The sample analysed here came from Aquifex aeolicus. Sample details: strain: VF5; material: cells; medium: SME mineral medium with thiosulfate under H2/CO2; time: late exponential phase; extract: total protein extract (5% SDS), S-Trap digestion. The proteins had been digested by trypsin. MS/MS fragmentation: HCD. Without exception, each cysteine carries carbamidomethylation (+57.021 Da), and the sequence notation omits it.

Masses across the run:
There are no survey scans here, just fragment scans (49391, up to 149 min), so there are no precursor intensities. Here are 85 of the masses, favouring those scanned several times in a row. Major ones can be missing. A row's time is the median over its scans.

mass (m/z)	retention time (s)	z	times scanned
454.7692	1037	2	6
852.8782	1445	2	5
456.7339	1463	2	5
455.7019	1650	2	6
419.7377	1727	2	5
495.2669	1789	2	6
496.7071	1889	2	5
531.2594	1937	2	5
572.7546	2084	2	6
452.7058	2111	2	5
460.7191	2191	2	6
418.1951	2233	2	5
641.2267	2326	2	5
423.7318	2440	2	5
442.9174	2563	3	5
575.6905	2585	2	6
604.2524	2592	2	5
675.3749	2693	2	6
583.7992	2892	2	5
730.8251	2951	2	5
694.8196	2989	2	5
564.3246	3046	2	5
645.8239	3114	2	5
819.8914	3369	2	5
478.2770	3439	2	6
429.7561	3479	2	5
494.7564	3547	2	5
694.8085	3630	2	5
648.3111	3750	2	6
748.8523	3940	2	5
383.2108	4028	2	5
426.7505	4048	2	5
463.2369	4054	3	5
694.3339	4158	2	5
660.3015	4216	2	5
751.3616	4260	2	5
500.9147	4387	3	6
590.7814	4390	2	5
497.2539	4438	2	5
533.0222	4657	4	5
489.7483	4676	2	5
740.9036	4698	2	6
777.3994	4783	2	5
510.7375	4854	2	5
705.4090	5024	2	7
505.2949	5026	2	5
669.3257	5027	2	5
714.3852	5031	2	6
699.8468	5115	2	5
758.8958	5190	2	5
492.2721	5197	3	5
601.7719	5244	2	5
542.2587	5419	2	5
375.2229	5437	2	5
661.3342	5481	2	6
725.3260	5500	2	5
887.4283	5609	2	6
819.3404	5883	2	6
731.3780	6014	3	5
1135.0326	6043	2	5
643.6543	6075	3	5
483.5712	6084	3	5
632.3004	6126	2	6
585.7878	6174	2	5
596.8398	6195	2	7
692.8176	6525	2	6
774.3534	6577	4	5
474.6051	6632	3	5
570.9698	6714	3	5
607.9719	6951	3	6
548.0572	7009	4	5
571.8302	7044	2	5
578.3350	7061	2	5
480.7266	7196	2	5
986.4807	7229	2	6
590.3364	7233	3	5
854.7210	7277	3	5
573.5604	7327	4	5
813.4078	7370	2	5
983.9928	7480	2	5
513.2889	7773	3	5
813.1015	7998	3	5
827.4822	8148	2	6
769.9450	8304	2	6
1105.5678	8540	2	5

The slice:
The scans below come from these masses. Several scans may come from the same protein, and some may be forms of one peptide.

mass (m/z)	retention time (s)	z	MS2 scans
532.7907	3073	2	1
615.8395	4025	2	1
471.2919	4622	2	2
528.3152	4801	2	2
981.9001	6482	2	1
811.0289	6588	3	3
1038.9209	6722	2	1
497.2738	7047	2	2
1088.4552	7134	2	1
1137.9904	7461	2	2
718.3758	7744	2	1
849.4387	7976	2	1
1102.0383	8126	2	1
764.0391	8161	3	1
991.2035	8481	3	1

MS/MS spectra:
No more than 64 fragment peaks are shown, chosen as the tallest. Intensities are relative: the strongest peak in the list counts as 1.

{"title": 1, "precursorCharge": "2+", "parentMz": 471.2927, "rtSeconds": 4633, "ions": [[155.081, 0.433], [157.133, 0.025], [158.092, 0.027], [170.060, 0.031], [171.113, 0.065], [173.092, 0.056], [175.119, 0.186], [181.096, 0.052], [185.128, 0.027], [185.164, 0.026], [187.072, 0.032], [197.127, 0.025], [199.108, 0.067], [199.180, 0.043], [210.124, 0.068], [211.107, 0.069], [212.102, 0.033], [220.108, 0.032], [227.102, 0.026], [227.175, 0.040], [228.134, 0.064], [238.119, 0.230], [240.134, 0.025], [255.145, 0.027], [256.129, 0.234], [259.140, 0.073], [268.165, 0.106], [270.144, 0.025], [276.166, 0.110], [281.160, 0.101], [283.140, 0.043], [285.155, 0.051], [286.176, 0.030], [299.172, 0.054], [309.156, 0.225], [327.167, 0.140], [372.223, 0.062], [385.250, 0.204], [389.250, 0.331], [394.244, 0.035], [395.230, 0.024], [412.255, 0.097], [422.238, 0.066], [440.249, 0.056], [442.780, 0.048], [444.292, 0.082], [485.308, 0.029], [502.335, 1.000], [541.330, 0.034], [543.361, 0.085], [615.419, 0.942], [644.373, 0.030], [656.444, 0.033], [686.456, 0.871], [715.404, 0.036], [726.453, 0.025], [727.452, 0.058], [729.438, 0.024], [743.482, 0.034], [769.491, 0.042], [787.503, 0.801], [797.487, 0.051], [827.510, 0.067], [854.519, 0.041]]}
Explained peaks: 175.119: y1 | 276.166: y2 | 389.250: y3 | 502.335: y4 | 615.419: y5 | 686.456: y6 | 787.503: y7 | 442.780: y8 2+ | 155.081: b2 | 256.129: b3 | 327.167: b4 | 440.249: b5 | 158.092: y1-NH3 | 259.140: y2-NH3 | 372.223: y3-NH3 | 485.308: y4-NH3 | 769.491: y7-H2O | 385.250: y7-H2O 2+ | 238.119: b3-H2O | 309.156: b4-H2O | 422.238: b5-H2O | 228.134: a3 | 299.172: a4 | 412.255: a5 | 157.133: int. AI-CO | 171.113: int. PT-CO | 173.092: int. TA | 181.096: int. PT-H2O | 185.128: int. AI | 199.108: int. PT | 199.180: int. II-CO | 227.175: int. II | 268.165: int. TAI-H2O | 270.144: int. PTA | 286.176: int. TAI
Interpretation: GPTAIILTR
Estimated probability: 99%
Source protein: Transketolase (tkt, O67642)

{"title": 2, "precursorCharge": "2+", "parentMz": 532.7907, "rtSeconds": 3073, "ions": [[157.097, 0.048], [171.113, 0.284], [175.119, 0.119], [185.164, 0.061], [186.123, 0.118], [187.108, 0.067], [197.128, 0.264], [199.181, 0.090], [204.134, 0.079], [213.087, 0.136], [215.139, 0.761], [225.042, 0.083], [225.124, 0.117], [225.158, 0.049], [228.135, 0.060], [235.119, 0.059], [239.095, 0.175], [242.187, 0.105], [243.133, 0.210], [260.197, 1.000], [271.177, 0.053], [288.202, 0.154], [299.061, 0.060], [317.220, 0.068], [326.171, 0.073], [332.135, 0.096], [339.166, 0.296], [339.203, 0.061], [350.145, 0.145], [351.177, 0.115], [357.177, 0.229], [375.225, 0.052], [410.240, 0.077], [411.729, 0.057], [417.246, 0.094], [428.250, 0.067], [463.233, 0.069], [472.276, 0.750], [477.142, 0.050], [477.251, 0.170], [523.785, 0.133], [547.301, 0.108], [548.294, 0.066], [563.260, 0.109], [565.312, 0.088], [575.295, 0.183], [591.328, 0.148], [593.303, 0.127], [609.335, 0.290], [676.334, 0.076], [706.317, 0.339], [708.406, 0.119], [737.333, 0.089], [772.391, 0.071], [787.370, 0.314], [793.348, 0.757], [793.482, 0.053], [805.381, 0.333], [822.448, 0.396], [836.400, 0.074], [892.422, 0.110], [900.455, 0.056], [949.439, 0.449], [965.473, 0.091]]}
Explained peaks: none
Interpretation: unknown
Several fragments fit a peptide of similar m/z: IGVSGGDCGIK, 2+, precursor 531.77. Ions: 171.113: b2 | 260.197: y2 | 317.220: y3 | 477.251: y4 | 706.317: y7 | 793.348: y8 | 892.422: y9 | 949.439: y10

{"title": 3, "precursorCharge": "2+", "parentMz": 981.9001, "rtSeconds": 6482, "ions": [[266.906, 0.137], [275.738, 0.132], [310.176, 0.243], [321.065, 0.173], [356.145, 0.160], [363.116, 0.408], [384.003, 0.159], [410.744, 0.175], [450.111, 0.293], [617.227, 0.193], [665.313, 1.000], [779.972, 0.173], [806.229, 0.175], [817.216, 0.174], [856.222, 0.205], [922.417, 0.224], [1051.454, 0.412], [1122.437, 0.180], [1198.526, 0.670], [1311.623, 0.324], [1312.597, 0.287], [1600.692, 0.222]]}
Explained peaks: 310.176: y2 | 665.313: y5 | 922.417: y7 | 1051.454: y8 | 1198.526: y9 | 1311.623: y10 | 1600.692: y12 | 363.116: b3 | 356.145: int. PEE | 450.111: int. CCE
Interpretation: MACCELFEEQPEEYK
Estimated probability: 99%
Source protein: Transketolase (tkt, O67642)

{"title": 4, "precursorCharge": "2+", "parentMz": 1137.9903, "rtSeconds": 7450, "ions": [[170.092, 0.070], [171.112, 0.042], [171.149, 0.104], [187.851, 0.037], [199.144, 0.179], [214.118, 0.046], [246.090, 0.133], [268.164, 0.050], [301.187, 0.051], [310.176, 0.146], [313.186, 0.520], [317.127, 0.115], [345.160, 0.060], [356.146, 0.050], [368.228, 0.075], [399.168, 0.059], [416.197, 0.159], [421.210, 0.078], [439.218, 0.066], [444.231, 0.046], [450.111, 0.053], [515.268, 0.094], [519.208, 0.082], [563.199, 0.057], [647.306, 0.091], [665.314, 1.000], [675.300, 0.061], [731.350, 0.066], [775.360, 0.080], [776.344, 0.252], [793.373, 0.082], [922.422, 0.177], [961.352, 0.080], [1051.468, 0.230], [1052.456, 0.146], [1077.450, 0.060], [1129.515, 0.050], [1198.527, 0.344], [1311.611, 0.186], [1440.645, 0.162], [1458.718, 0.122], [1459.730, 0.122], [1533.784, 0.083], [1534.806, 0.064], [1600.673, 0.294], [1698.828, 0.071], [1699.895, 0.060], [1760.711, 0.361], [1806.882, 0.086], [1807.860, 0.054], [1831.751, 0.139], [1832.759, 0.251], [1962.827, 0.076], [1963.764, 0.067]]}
Relative to scan 3, this peptide measures about 312.18 Da heavier. Shared peaks include scan 3's y2, y5, y7, y8, y9, y10 and y12. Shifted by that mass: scan 3's b3 to 675.300 (b6 here).
Explained peaks: 310.176: y2 | 439.218: y3 | 665.314: y5 | 793.373: y6 | 922.422: y7 | 1051.468: y8 | 1198.527: y9 | 1311.611: y10 | 1440.645: y11 | 1600.673: y12 | 1760.711: y13 | 1831.751: y14 | 199.144: b2 | 313.186: b3 | 444.231: b4 | 515.268: b5 | 675.300: b6 | 1077.450: b9 | 421.210: y3-H2O | 647.306: y5-H2O | 775.360: y6-H2O | 776.344: y6-NH3 | 171.149: a2 | 214.118: int. VN | 246.090: int. NM | 317.127: int. NMA | 345.160: int. VNM | 356.146: int. PEE | 416.197: int. VNMA | 450.111: int. CCE | 519.208: int. PEEY | 563.199: int. CCEL | 1832.759: y14 isotope
Interpretation: VVNMACCELFEEQPEEYK
Estimated probability: 99%
Source protein: Transketolase (tkt, O67642)

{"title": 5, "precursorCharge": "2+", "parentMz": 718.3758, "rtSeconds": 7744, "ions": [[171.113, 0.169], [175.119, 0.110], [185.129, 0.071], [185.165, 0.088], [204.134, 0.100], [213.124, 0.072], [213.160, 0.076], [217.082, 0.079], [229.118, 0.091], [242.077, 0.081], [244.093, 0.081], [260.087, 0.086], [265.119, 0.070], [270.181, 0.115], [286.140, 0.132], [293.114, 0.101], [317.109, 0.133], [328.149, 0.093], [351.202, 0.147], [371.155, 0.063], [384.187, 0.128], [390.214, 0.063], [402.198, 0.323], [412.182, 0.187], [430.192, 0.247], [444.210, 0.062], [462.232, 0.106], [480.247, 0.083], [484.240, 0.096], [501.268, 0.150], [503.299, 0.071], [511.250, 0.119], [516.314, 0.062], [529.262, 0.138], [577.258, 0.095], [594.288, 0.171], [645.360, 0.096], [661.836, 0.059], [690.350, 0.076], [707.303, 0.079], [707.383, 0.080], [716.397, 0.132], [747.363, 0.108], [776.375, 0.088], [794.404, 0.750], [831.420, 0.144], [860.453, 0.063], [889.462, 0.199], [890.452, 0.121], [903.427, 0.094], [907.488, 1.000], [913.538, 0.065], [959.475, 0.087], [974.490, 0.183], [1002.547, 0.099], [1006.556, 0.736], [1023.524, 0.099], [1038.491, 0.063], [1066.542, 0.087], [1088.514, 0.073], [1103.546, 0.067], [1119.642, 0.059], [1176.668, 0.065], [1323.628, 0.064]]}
Explained peaks: 204.134: y2 | 351.202: y3 | 480.247: y4 | 594.288: y5 | 794.404: y7 | 907.488: y8 | 1006.556: y9 | 1119.642: y10 | 1176.668: y11 | 260.087: b3 | 317.109: b4 | 430.192: b5 | 529.262: b6 | 462.232: y4-H2O | 577.258: y5-NH3 | 690.350: y6-NH3 | 242.077: b3-H2O | 412.182: b5-H2O | 511.250: b6-H2O | 402.198: a5 | 501.268: a6 | 171.113: int. GL | 185.165: int. LV-CO | 213.160: int. LV | 244.093: int. NE | 270.181: int. GLV | 286.140: int. DGL | 444.210: int. SLNE
Interpretation: GSDGLVISLNEFGK
Estimated probability: 99%
Source protein: Transketolase (tkt, O67642)

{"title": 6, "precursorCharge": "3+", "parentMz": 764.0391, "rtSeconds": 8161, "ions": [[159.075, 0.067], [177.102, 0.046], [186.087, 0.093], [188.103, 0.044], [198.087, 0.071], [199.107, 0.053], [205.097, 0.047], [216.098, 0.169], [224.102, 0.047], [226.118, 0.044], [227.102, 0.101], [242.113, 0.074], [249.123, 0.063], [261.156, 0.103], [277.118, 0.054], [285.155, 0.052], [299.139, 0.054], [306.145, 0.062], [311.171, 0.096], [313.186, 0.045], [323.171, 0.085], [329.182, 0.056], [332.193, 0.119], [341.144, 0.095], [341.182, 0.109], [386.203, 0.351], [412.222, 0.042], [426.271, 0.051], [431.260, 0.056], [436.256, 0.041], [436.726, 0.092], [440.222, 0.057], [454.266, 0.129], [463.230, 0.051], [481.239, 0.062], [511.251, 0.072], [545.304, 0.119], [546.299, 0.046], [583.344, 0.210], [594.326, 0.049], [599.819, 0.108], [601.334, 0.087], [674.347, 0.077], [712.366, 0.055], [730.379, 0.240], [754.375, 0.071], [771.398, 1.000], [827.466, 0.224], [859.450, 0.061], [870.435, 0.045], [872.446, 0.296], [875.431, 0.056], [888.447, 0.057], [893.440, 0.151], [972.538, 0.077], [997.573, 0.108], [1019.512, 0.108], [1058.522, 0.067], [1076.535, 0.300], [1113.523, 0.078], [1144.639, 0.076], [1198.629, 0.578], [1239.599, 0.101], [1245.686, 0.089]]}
Explained peaks: 261.156: y2 | 332.193: y3 | 431.260: y4 | 545.304: y5 | 674.347: y6 | 771.398: y7 | 386.203: y7 2+ | 872.446: y8 | 436.726: y8 2+ | 1019.512: y9 | 1076.535: y10 | 1239.599: y11 | 159.075: b2 | 888.447: b9 | 754.375: y7-NH3 | 1058.522: y10-H2O | 481.239: b6-H2O | 594.326: b7-H2O | 870.435: b9-H2O | 177.102: int. GF-CO | 186.087: int. AN | 199.107: int. TP | 205.097: int. GF | 224.102: int. PGS-H2O | 226.118: int. APG | 227.102: int. PE | 242.113: int. PGS | 249.123: int. FT | 277.118: int. FE | 285.155: int. NVA | 306.145: int. GFT | 341.144: int. PEN | 341.182: int. PGSV | 454.266: int. PGSVL | 511.251: int. PENVA | 601.334: int. PGSVLF
Interpretation: SAPGSVLFEYYGFTPENVANK
Estimated probability: 98%
Source protein: Transketolase (tkt, O67642)
Further peaks fit a co-eluting peptide: NTLPELEALLEER, 2+, precursor 763.91. Ions: 216.098: b2 | 329.182: b3 | 859.450: y7 | 972.538: y8 | 1198.629: y10

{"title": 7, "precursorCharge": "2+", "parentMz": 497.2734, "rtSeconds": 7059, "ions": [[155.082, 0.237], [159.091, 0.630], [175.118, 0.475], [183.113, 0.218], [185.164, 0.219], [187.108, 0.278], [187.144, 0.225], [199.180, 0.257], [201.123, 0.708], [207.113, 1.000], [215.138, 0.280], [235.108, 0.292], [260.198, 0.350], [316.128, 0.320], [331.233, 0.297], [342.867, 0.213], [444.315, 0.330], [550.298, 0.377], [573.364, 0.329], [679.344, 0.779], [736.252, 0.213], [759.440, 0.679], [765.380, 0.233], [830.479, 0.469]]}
Explained peaks: 260.198: y2 | 331.233: y3 | 444.315: y4 | 573.364: y5 | 759.440: y6 | 830.479: y7 | 235.108: b2 | 207.113: a2 | 316.128: int. WE | 159.091: Imm-W
Interpretation: YAWEIALK
Estimated probability: 99%
Source protein: Transketolase (tkt, O67642)

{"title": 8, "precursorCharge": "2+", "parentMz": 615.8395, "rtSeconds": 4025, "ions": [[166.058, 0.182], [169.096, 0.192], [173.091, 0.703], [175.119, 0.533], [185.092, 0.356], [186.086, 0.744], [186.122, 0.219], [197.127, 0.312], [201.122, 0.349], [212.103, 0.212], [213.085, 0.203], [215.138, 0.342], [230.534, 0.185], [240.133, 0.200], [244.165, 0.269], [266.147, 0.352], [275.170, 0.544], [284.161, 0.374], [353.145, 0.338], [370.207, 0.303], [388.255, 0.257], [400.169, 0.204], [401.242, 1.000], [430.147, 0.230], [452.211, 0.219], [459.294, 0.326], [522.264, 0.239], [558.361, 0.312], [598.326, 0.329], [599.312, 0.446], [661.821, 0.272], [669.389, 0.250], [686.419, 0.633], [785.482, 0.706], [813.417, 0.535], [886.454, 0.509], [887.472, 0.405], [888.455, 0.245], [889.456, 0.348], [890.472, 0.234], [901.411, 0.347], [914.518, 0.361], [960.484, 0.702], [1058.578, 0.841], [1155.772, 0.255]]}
Explained peaks: 275.170: y3 | 388.255: y4 | 459.294: y5 | 558.361: y6 | 686.419: y7 | 785.482: y8 | 914.518: y9 | 1058.578: y11 | 173.091: b2 | 201.122: y2-NH3 | 669.389: y7-NH3 | 212.103: b3-H2O
Interpretation: ATGSEVQVALGAK
Estimated probability: 99%
Source protein: Transketolase (tkt, O67642)

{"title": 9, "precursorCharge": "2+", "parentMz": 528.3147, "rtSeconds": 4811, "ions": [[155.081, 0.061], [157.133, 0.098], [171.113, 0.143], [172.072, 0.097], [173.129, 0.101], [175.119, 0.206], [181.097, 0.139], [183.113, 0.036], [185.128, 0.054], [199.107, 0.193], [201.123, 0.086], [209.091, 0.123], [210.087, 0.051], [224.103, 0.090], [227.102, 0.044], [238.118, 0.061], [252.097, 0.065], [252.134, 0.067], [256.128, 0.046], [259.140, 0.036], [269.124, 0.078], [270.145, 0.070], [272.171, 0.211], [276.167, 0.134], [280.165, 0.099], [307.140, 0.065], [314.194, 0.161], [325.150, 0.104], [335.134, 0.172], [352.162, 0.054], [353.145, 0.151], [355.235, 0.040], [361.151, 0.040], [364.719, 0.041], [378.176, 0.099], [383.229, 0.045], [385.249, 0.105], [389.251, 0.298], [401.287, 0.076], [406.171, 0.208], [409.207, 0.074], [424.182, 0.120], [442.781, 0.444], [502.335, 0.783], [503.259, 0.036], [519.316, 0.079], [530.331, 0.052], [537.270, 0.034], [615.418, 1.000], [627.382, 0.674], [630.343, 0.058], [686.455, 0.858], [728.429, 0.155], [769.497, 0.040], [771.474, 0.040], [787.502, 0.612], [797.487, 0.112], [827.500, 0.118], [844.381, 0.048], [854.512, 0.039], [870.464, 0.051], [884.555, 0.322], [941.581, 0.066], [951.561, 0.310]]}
Compared with scan 1, this peptide measures about 114.04 Da heavier. The peaks in common include scan 1's y1, y2, y3, y4, y5, y6, y7 and y8 2+. Moved by the same mass: that scan's b2 to 269.124 (b3 here).
Explained peaks: 175.119: y1 | 276.167: y2 | 389.251: y3 | 502.335: y4 | 615.418: y5 | 686.455: y6 | 787.502: y7 | 884.555: y8 | 442.781: y8 2+ | 941.581: y9 | 172.072: b2 | 269.124: b3 | 259.140: y2-NH3 | 769.497: y7-H2O | 385.249: y7-H2O 2+ | 252.097: b3-NH3 | 352.162: b4-H2O | 353.145: b4-NH3 | 424.182: b5-NH3 | 537.270: b6-NH3 | 155.081: int. GP | 157.133: int. AI-CO | 171.113: int. PT-CO | 181.097: int. PT-H2O | 185.128: int. AI | 199.107: int. PT | 238.118: int. GPT-H2O | 252.134: int. PTA-H2O | 256.128: int. GPT | 270.145: int. PTA | 383.229: int. PTAI
Interpretation: NGPTAIILTR
Estimated probability: 99%
Source protein: Transketolase (tkt, O67642)

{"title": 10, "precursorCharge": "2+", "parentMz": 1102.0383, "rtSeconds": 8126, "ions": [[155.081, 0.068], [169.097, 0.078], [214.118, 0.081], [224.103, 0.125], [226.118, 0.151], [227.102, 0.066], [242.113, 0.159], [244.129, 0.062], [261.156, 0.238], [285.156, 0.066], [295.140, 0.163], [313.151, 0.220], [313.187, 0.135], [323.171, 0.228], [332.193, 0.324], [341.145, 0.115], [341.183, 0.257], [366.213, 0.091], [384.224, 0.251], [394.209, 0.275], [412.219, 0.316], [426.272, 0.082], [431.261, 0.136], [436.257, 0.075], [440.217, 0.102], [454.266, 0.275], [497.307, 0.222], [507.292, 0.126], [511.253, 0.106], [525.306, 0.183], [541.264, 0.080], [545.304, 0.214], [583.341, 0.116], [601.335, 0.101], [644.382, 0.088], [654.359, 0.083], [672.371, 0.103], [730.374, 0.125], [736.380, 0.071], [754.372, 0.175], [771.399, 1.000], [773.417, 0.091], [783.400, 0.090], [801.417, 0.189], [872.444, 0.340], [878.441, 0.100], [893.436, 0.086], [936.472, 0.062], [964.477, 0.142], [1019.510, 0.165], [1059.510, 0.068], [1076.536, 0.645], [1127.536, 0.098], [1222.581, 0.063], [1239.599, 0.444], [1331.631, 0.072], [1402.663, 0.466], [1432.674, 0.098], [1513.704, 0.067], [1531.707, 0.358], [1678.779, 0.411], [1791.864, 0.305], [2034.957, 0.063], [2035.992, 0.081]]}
Relative to scan 6, this peptide measures about 87.03 Da lighter. Shared peaks include scan 6's y3, y4, y5, y7, y8, y9, y10 and y11. Moved by the same mass: that scan's b9 to 801.417 (b8 here).
Explained peaks: 261.156: y2 | 332.193: y3 | 431.261: y4 | 545.304: y5 | 771.399: y7 | 872.444: y8 | 1019.510: y9 | 1076.536: y10 | 1239.599: y11 | 1402.663: y12 | 1531.707: y13 | 1678.779: y14 | 1791.864: y15 | 169.097: b2 | 226.118: b3 | 313.151: b4 | 412.219: b5 | 525.306: b6 | 672.371: b7 | 801.417: b8 | 964.477: b9 | 1127.536: b10 | 1331.631: b12 | 1432.674: b13 | 244.129: y2-NH3 | 754.372: y7-NH3 | 1059.510: y10-NH3 | 1222.581: y11-NH3 | 1513.704: y13-H2O | 295.140: b4-H2O | 394.209: b5-H2O | 507.292: b6-H2O | 654.359: b7-H2O | 783.400: b8-H2O | 285.156: a4 | 384.224: a5 | 497.307: a6 | 773.417: a8 | 155.081: int. PG | 214.118: int. NV | 224.103: int. PGS-H2O | 227.102: int. PE | 242.113: int. PGS | 341.145: int. PEN | 341.183: int. PGSV | 454.266: int. PGSVL | 511.253: int. PENVA | 601.335: int. PGSVLF
Interpretation: APGSVLFEYYGFTPENVANK
Estimated probability: 99%
Source protein: Transketolase (tkt, O67642)

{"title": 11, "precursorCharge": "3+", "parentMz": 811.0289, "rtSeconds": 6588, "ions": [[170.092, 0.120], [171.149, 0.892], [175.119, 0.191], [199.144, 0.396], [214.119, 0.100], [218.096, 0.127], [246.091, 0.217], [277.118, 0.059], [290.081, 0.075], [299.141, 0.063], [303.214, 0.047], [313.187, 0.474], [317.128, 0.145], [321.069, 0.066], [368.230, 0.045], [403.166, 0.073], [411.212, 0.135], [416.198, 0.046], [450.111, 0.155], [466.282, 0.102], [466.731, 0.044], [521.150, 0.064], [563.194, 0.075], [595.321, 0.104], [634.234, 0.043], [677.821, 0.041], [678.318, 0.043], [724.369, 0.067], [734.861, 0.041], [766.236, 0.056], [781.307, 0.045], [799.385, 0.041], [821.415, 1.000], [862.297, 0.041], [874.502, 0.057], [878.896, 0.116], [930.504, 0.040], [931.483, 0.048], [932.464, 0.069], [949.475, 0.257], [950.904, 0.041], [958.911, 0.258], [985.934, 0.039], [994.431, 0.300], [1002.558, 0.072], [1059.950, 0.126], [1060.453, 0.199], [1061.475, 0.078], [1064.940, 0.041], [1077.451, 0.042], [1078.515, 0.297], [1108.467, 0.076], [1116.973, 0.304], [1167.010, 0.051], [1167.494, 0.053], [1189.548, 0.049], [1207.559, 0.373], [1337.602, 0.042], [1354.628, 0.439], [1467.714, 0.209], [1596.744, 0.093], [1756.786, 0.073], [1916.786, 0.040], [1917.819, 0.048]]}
Against scan 4, this peptide measures about 156.10 Da heavier. Recurring here: scan 4's b2, b3 and b9. Shifted by that mass: that scan's y2 to 466.282 (y3 here), y3 to 595.321 (y4 here), y5 to 821.415 (y6 here), y6 to 949.475 (y7 here), y7 to 1078.515 (y8 here).
Explained peaks: 175.119: y1 | 303.214: y2 | 466.282: y3 | 595.321: y4 | 724.369: y5 | 821.415: y6 | 411.212: y6 2+ | 949.475: y7 | 1078.515: y8 | 1207.559: y9 | 1354.628: y10 | 677.821: y10 2+ | 1467.714: y11 | 1596.744: y12 | 1756.786: y13 | 878.896: y13 2+ | 958.911: y14 2+ | 994.431: y15 2+ | 1059.950: y16 2+ | 1116.973: y17 2+ | 199.144: b2 | 313.187: b3 | 1077.451: b9 | 466.731: y7-NH3 2+ | 1189.548: y9-H2O | 1337.602: y10-NH3 | 1108.467: y17-NH3 2+ | 171.149: a2 | 214.119: int. VN | 218.096: int. NM-CO | 246.091: int. NM | 277.118: int. FE | 290.081: int. CE | 317.128: int. NMA | 321.069: int. CC | 403.166: int. CEL | 416.198: int. VNMA | 450.111: int. CCE | 521.150: int. ACCE | 563.194: int. CCEL | 678.318: y10 2+ isotope | 1060.453: y16 2+ isotope
Interpretation: VVNMACCELFEEQPEEYKR
Estimated probability: 99%
Source protein: Transketolase (tkt, O67642)

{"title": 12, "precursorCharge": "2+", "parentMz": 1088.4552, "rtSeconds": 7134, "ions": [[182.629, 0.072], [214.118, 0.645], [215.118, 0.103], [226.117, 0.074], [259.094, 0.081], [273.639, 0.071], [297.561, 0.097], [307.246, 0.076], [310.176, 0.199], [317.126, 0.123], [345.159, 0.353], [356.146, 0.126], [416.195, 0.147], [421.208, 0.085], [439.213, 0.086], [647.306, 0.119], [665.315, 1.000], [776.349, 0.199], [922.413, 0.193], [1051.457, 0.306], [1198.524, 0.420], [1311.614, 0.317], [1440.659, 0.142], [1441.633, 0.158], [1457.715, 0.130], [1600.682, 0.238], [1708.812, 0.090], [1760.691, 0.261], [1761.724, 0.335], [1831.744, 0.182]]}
Compared with scan 4, the neutral mass is about 99.07 Da lighter. Recurring here: that scan's y5, y7, y8, y9, y10, y11, y12 and y14. Shifted by that mass: scan 4's b3 to 214.118 (b2 here), b4 to 345.159 (b3 here), b5 to 416.195 (b4 here).
Explained peaks: 310.176: y2 | 439.213: y3 | 665.315: y5 | 922.413: y7 | 1051.457: y8 | 1198.524: y9 | 1311.614: y10 | 1440.659: y11 | 1600.682: y12 | 1831.744: y14 | 214.118: b2 | 345.159: b3 | 416.195: b4 | 421.208: y3-H2O | 647.306: y5-H2O | 776.349: y6-NH3 | 226.117: int. QP | 259.094: int. EE | 317.126: int. NMA | 356.146: int. PEE
Interpretation: VNMACCELFEEQPEEYK
Estimated probability: 99%
Source protein: Transketolase (tkt, O67642)

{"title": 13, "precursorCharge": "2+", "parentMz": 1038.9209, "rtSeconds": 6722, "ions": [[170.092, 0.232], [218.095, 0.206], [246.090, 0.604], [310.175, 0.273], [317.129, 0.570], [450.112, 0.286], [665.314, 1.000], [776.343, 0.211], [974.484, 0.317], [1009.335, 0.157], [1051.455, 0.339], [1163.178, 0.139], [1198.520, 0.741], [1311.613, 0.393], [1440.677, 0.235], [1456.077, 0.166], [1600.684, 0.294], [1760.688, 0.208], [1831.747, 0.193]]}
Relative to scan 12, the neutral mass is about 99.07 Da lighter. The peaks in common include scan 12's y2, y5, y8, y9, y10, y12 and y14. Moved by the same mass: that scan's b3 to 246.090 (b2 here), b4 to 317.129 (b3 here).
Explained peaks: 310.175: y2 | 665.314: y5 | 1051.455: y8 | 1198.520: y9 | 1311.613: y10 | 1600.684: y12 | 1760.688: y13 | 1831.747: y14 | 246.090: b2 | 317.129: b3 | 776.343: y6-NH3 | 218.095: a2 | 450.112: int. CCE
Interpretation: NMACCELFEEQPEEYK
Estimated probability: 99%
Source protein: Transketolase (tkt, O67642)

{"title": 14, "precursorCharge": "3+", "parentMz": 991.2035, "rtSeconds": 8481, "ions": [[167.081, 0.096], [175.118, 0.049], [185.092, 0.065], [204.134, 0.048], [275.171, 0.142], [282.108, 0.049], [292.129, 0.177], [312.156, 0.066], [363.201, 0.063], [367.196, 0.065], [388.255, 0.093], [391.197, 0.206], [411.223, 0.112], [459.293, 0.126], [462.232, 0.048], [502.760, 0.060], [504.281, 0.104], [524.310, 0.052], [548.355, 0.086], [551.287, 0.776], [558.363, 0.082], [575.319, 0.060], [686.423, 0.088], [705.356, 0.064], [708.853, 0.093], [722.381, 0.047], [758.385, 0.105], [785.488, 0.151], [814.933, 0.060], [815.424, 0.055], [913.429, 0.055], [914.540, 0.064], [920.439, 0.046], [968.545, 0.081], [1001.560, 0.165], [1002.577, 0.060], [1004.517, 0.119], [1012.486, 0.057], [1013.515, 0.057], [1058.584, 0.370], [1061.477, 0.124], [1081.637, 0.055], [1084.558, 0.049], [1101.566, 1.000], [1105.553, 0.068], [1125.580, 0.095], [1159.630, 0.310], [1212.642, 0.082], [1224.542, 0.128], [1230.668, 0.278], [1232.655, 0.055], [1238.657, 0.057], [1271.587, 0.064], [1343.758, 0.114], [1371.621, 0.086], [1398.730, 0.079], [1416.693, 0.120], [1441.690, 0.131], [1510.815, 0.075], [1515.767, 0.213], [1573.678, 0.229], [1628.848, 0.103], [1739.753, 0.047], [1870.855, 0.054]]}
Compared with scan 8, this peptide measures about 1740.92 Da heavier. Recurring here: scan 8's y3, y4, y5, y6, y7, y8 and y11.
Explained peaks: 275.171: y3 | 388.255: y4 | 459.293: y5 | 558.363: y6 | 686.423: y7 | 785.488: y8 | 1001.560: y10 | 1058.584: y11 | 1159.630: y12 | 1230.668: y13 | 1343.758: y14 | 292.129: b3 | 391.197: b4 | 504.281: b5 | 575.319: b6 | 920.439: b9 | 1105.553: b11 | 1416.693: b14 | 708.853: b14 2+ | 1515.767: b15 | 758.385: b15 2+ | 1628.848: b16 | 814.933: b16 2+ | 363.201: a4 | 312.156: int. PDV | 411.223: int. PDVV | 524.310: int. PDVVI
Interpretation: GAYVIADTEGKPDVVIIATGSEVQVALGAK
Estimated probability: 99%
Source protein: Transketolase (tkt, O67642)

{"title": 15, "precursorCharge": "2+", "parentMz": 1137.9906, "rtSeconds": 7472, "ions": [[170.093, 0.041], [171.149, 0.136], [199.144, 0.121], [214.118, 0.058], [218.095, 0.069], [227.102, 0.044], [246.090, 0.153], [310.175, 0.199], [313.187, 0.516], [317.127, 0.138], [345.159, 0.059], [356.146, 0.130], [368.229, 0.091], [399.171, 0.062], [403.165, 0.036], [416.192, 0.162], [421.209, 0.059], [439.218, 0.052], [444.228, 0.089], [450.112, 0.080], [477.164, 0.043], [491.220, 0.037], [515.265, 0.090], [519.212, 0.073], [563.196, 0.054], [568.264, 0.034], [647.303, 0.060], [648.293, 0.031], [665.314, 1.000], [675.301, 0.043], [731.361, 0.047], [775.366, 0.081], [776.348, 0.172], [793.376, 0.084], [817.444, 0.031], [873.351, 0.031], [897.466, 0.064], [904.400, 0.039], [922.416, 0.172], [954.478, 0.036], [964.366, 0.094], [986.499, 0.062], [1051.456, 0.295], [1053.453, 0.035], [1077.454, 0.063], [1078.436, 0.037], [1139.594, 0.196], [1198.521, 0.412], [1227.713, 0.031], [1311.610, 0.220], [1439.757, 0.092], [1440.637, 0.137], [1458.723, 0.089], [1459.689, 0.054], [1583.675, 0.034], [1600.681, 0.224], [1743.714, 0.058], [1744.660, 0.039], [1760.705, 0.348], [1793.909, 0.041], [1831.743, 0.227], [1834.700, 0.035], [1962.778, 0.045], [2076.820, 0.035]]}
The same precursor as scan 4 and at about the same time. Recurring here: that scan's y7, y8, y9, y10, y11, y12, y13 and y14.
Explained peaks: 310.175: y2 | 439.218: y3 | 568.264: y4 | 665.314: y5 | 793.376: y6 | 922.416: y7 | 1051.456: y8 | 1198.521: y9 | 1311.610: y10 | 1440.637: y11 | 1600.681: y12 | 1760.705: y13 | 1831.743: y14 | 1962.778: y15 | 2076.820: y16 | 199.144: b2 | 313.187: b3 | 444.228: b4 | 515.265: b5 | 675.301: b6 | 964.366: b8 | 1077.454: b9 | 421.209: y3-H2O | 647.303: y5-H2O | 648.293: y5-NH3 | 775.366: y6-H2O | 776.348: y6-NH3 | 904.400: y7-H2O | 1583.675: y12-NH3 | 171.149: a2 | 214.118: int. VN | 218.095: int. NM-CO | 227.102: int. PE | 246.090: int. NM | 317.127: int. NMA | 345.159: int. VNM | 356.146: int. PEE | 403.165: int. CEL | 416.192: int. VNMA | 450.112: int. CCE | 563.196: int. CCEL
Interpretation: VVNMACCELFEEQPEEYK
Estimated probability: 99%
Source protein: Transketolase (tkt, O67642)

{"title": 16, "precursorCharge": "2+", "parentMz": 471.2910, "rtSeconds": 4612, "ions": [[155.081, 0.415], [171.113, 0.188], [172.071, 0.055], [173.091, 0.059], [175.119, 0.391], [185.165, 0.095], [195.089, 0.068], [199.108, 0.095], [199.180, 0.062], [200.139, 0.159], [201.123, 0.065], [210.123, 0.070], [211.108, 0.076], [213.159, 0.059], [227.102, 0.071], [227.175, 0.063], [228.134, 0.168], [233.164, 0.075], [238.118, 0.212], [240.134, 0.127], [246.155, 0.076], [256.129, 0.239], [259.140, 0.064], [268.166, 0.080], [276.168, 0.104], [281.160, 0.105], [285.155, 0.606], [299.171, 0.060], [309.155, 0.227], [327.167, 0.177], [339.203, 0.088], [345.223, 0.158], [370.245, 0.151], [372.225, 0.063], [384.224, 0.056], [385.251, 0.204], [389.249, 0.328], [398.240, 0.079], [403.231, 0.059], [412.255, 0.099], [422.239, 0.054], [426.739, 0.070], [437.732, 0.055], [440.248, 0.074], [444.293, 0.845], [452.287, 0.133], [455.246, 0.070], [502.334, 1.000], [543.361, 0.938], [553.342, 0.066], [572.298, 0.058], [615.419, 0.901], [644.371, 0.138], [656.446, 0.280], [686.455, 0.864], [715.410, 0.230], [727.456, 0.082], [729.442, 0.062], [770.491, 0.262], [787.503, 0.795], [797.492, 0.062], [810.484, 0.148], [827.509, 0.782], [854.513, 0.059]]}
The same precursor as scan 1 and at about the same time. Recurring here: that scan's b5, y1, y2, y3, y4, y5, y6 and y7.
Explained peaks: 175.119: y1 | 276.168: y2 | 389.249: y3 | 502.334: y4 | 615.419: y5 | 686.455: y6 | 787.503: y7 | 155.081: b2 | 256.129: b3 | 327.167: b4 | 440.248: b5 | 259.140: y2-NH3 | 372.225: y3-NH3 | 385.251: y7-H2O 2+ | 238.118: b3-H2O | 309.155: b4-H2O | 422.239: b5-H2O | 228.134: a3 | 299.171: a4 | 412.255: a5 | 171.113: int. PT-CO | 173.091: int. TA | 199.108: int. PT | 199.180: int. II-CO | 227.175: int. II
Interpretation: GPTAIILTR
Estimated probability: 99%
Source protein: Transketolase (tkt, O67642)

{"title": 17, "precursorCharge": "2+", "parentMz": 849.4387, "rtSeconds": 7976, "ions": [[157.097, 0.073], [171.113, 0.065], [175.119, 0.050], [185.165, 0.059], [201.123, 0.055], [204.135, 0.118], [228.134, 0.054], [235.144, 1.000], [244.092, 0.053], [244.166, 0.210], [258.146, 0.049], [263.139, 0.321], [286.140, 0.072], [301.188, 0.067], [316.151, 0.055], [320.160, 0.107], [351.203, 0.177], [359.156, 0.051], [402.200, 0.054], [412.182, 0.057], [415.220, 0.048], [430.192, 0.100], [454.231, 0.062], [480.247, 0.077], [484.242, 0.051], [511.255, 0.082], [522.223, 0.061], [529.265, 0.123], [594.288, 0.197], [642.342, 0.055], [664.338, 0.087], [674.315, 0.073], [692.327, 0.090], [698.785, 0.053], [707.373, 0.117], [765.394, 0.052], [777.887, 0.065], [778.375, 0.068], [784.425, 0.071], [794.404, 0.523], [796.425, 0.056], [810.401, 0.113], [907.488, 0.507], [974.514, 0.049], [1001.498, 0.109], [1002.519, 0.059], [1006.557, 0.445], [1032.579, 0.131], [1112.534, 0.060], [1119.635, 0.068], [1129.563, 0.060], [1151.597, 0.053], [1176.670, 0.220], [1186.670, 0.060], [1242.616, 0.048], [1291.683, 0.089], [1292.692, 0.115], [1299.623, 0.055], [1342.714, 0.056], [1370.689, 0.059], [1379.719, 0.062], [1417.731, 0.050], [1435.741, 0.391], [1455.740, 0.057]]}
Compared with scan 5, this peptide measures about 262.13 Da heavier. Recurring here: that scan's y3, y4, y5, y7, y8, y9, y10 and y11. Shifted by that mass: scan 5's b3 to 522.223 (b5 here), b5 to 692.327 (b7 here).
Explained peaks: 204.135: y2 | 351.203: y3 | 480.247: y4 | 594.288: y5 | 707.373: y6 | 794.404: y7 | 907.488: y8 | 1006.557: y9 | 1119.635: y10 | 1176.670: y11 | 1291.683: y12 | 1435.741: y14 | 263.139: b2 | 320.160: b3 | 522.223: b5 | 692.327: b7 | 1417.731: y14-H2O | 674.315: b7-H2O | 235.144: a2 | 157.097: int. VG | 171.113: int. GL | 201.123: int. IS | 228.134: int. LN | 244.092: int. NE | 286.140: int. DGL | 359.156: int. VGSD | 1292.692: y12 isotope
Interpretation: YVGSDGLVISLNEFGK
Estimated probability: 99%
Source protein: Transketolase (tkt, O67642)

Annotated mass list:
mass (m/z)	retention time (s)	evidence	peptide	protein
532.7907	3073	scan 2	not assigned	-
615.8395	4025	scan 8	ATGSEVQVALGAK	tkt
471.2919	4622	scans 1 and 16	GPTAIILTR	tkt
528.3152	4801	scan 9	NGPTAIILTR	tkt
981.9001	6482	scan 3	MACCELFEEQPEEYK	tkt
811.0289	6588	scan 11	VVNMACCELFEEQPEEYKR	tkt
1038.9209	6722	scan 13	NMACCELFEEQPEEYK	tkt
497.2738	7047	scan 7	YAWEIALK	tkt
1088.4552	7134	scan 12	VNMACCELFEEQPEEYK	tkt
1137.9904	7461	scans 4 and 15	VVNMACCELFEEQPEEYK	tkt
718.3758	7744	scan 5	GSDGLVISLNEFGK	tkt
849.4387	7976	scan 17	YVGSDGLVISLNEFGK	tkt
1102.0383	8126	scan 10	APGSVLFEYYGFTPENVANK	tkt
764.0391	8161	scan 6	SAPGSVLFEYYGFTPENVANK	tkt
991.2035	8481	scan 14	GAYVIADTEGKPDVVIIATGSEVQVALGAK	tkt

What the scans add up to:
- Scans 1, 3, 4, 5, 6, 7, 8, 9, 10, 11, 12, 13, 14, 15, 16 and 17: 14 peptides of Transketolase (tkt, O67642). These scans cover residues 524-531, 534-543, 563-592, 604-622 and 646-682 of its 689 residues.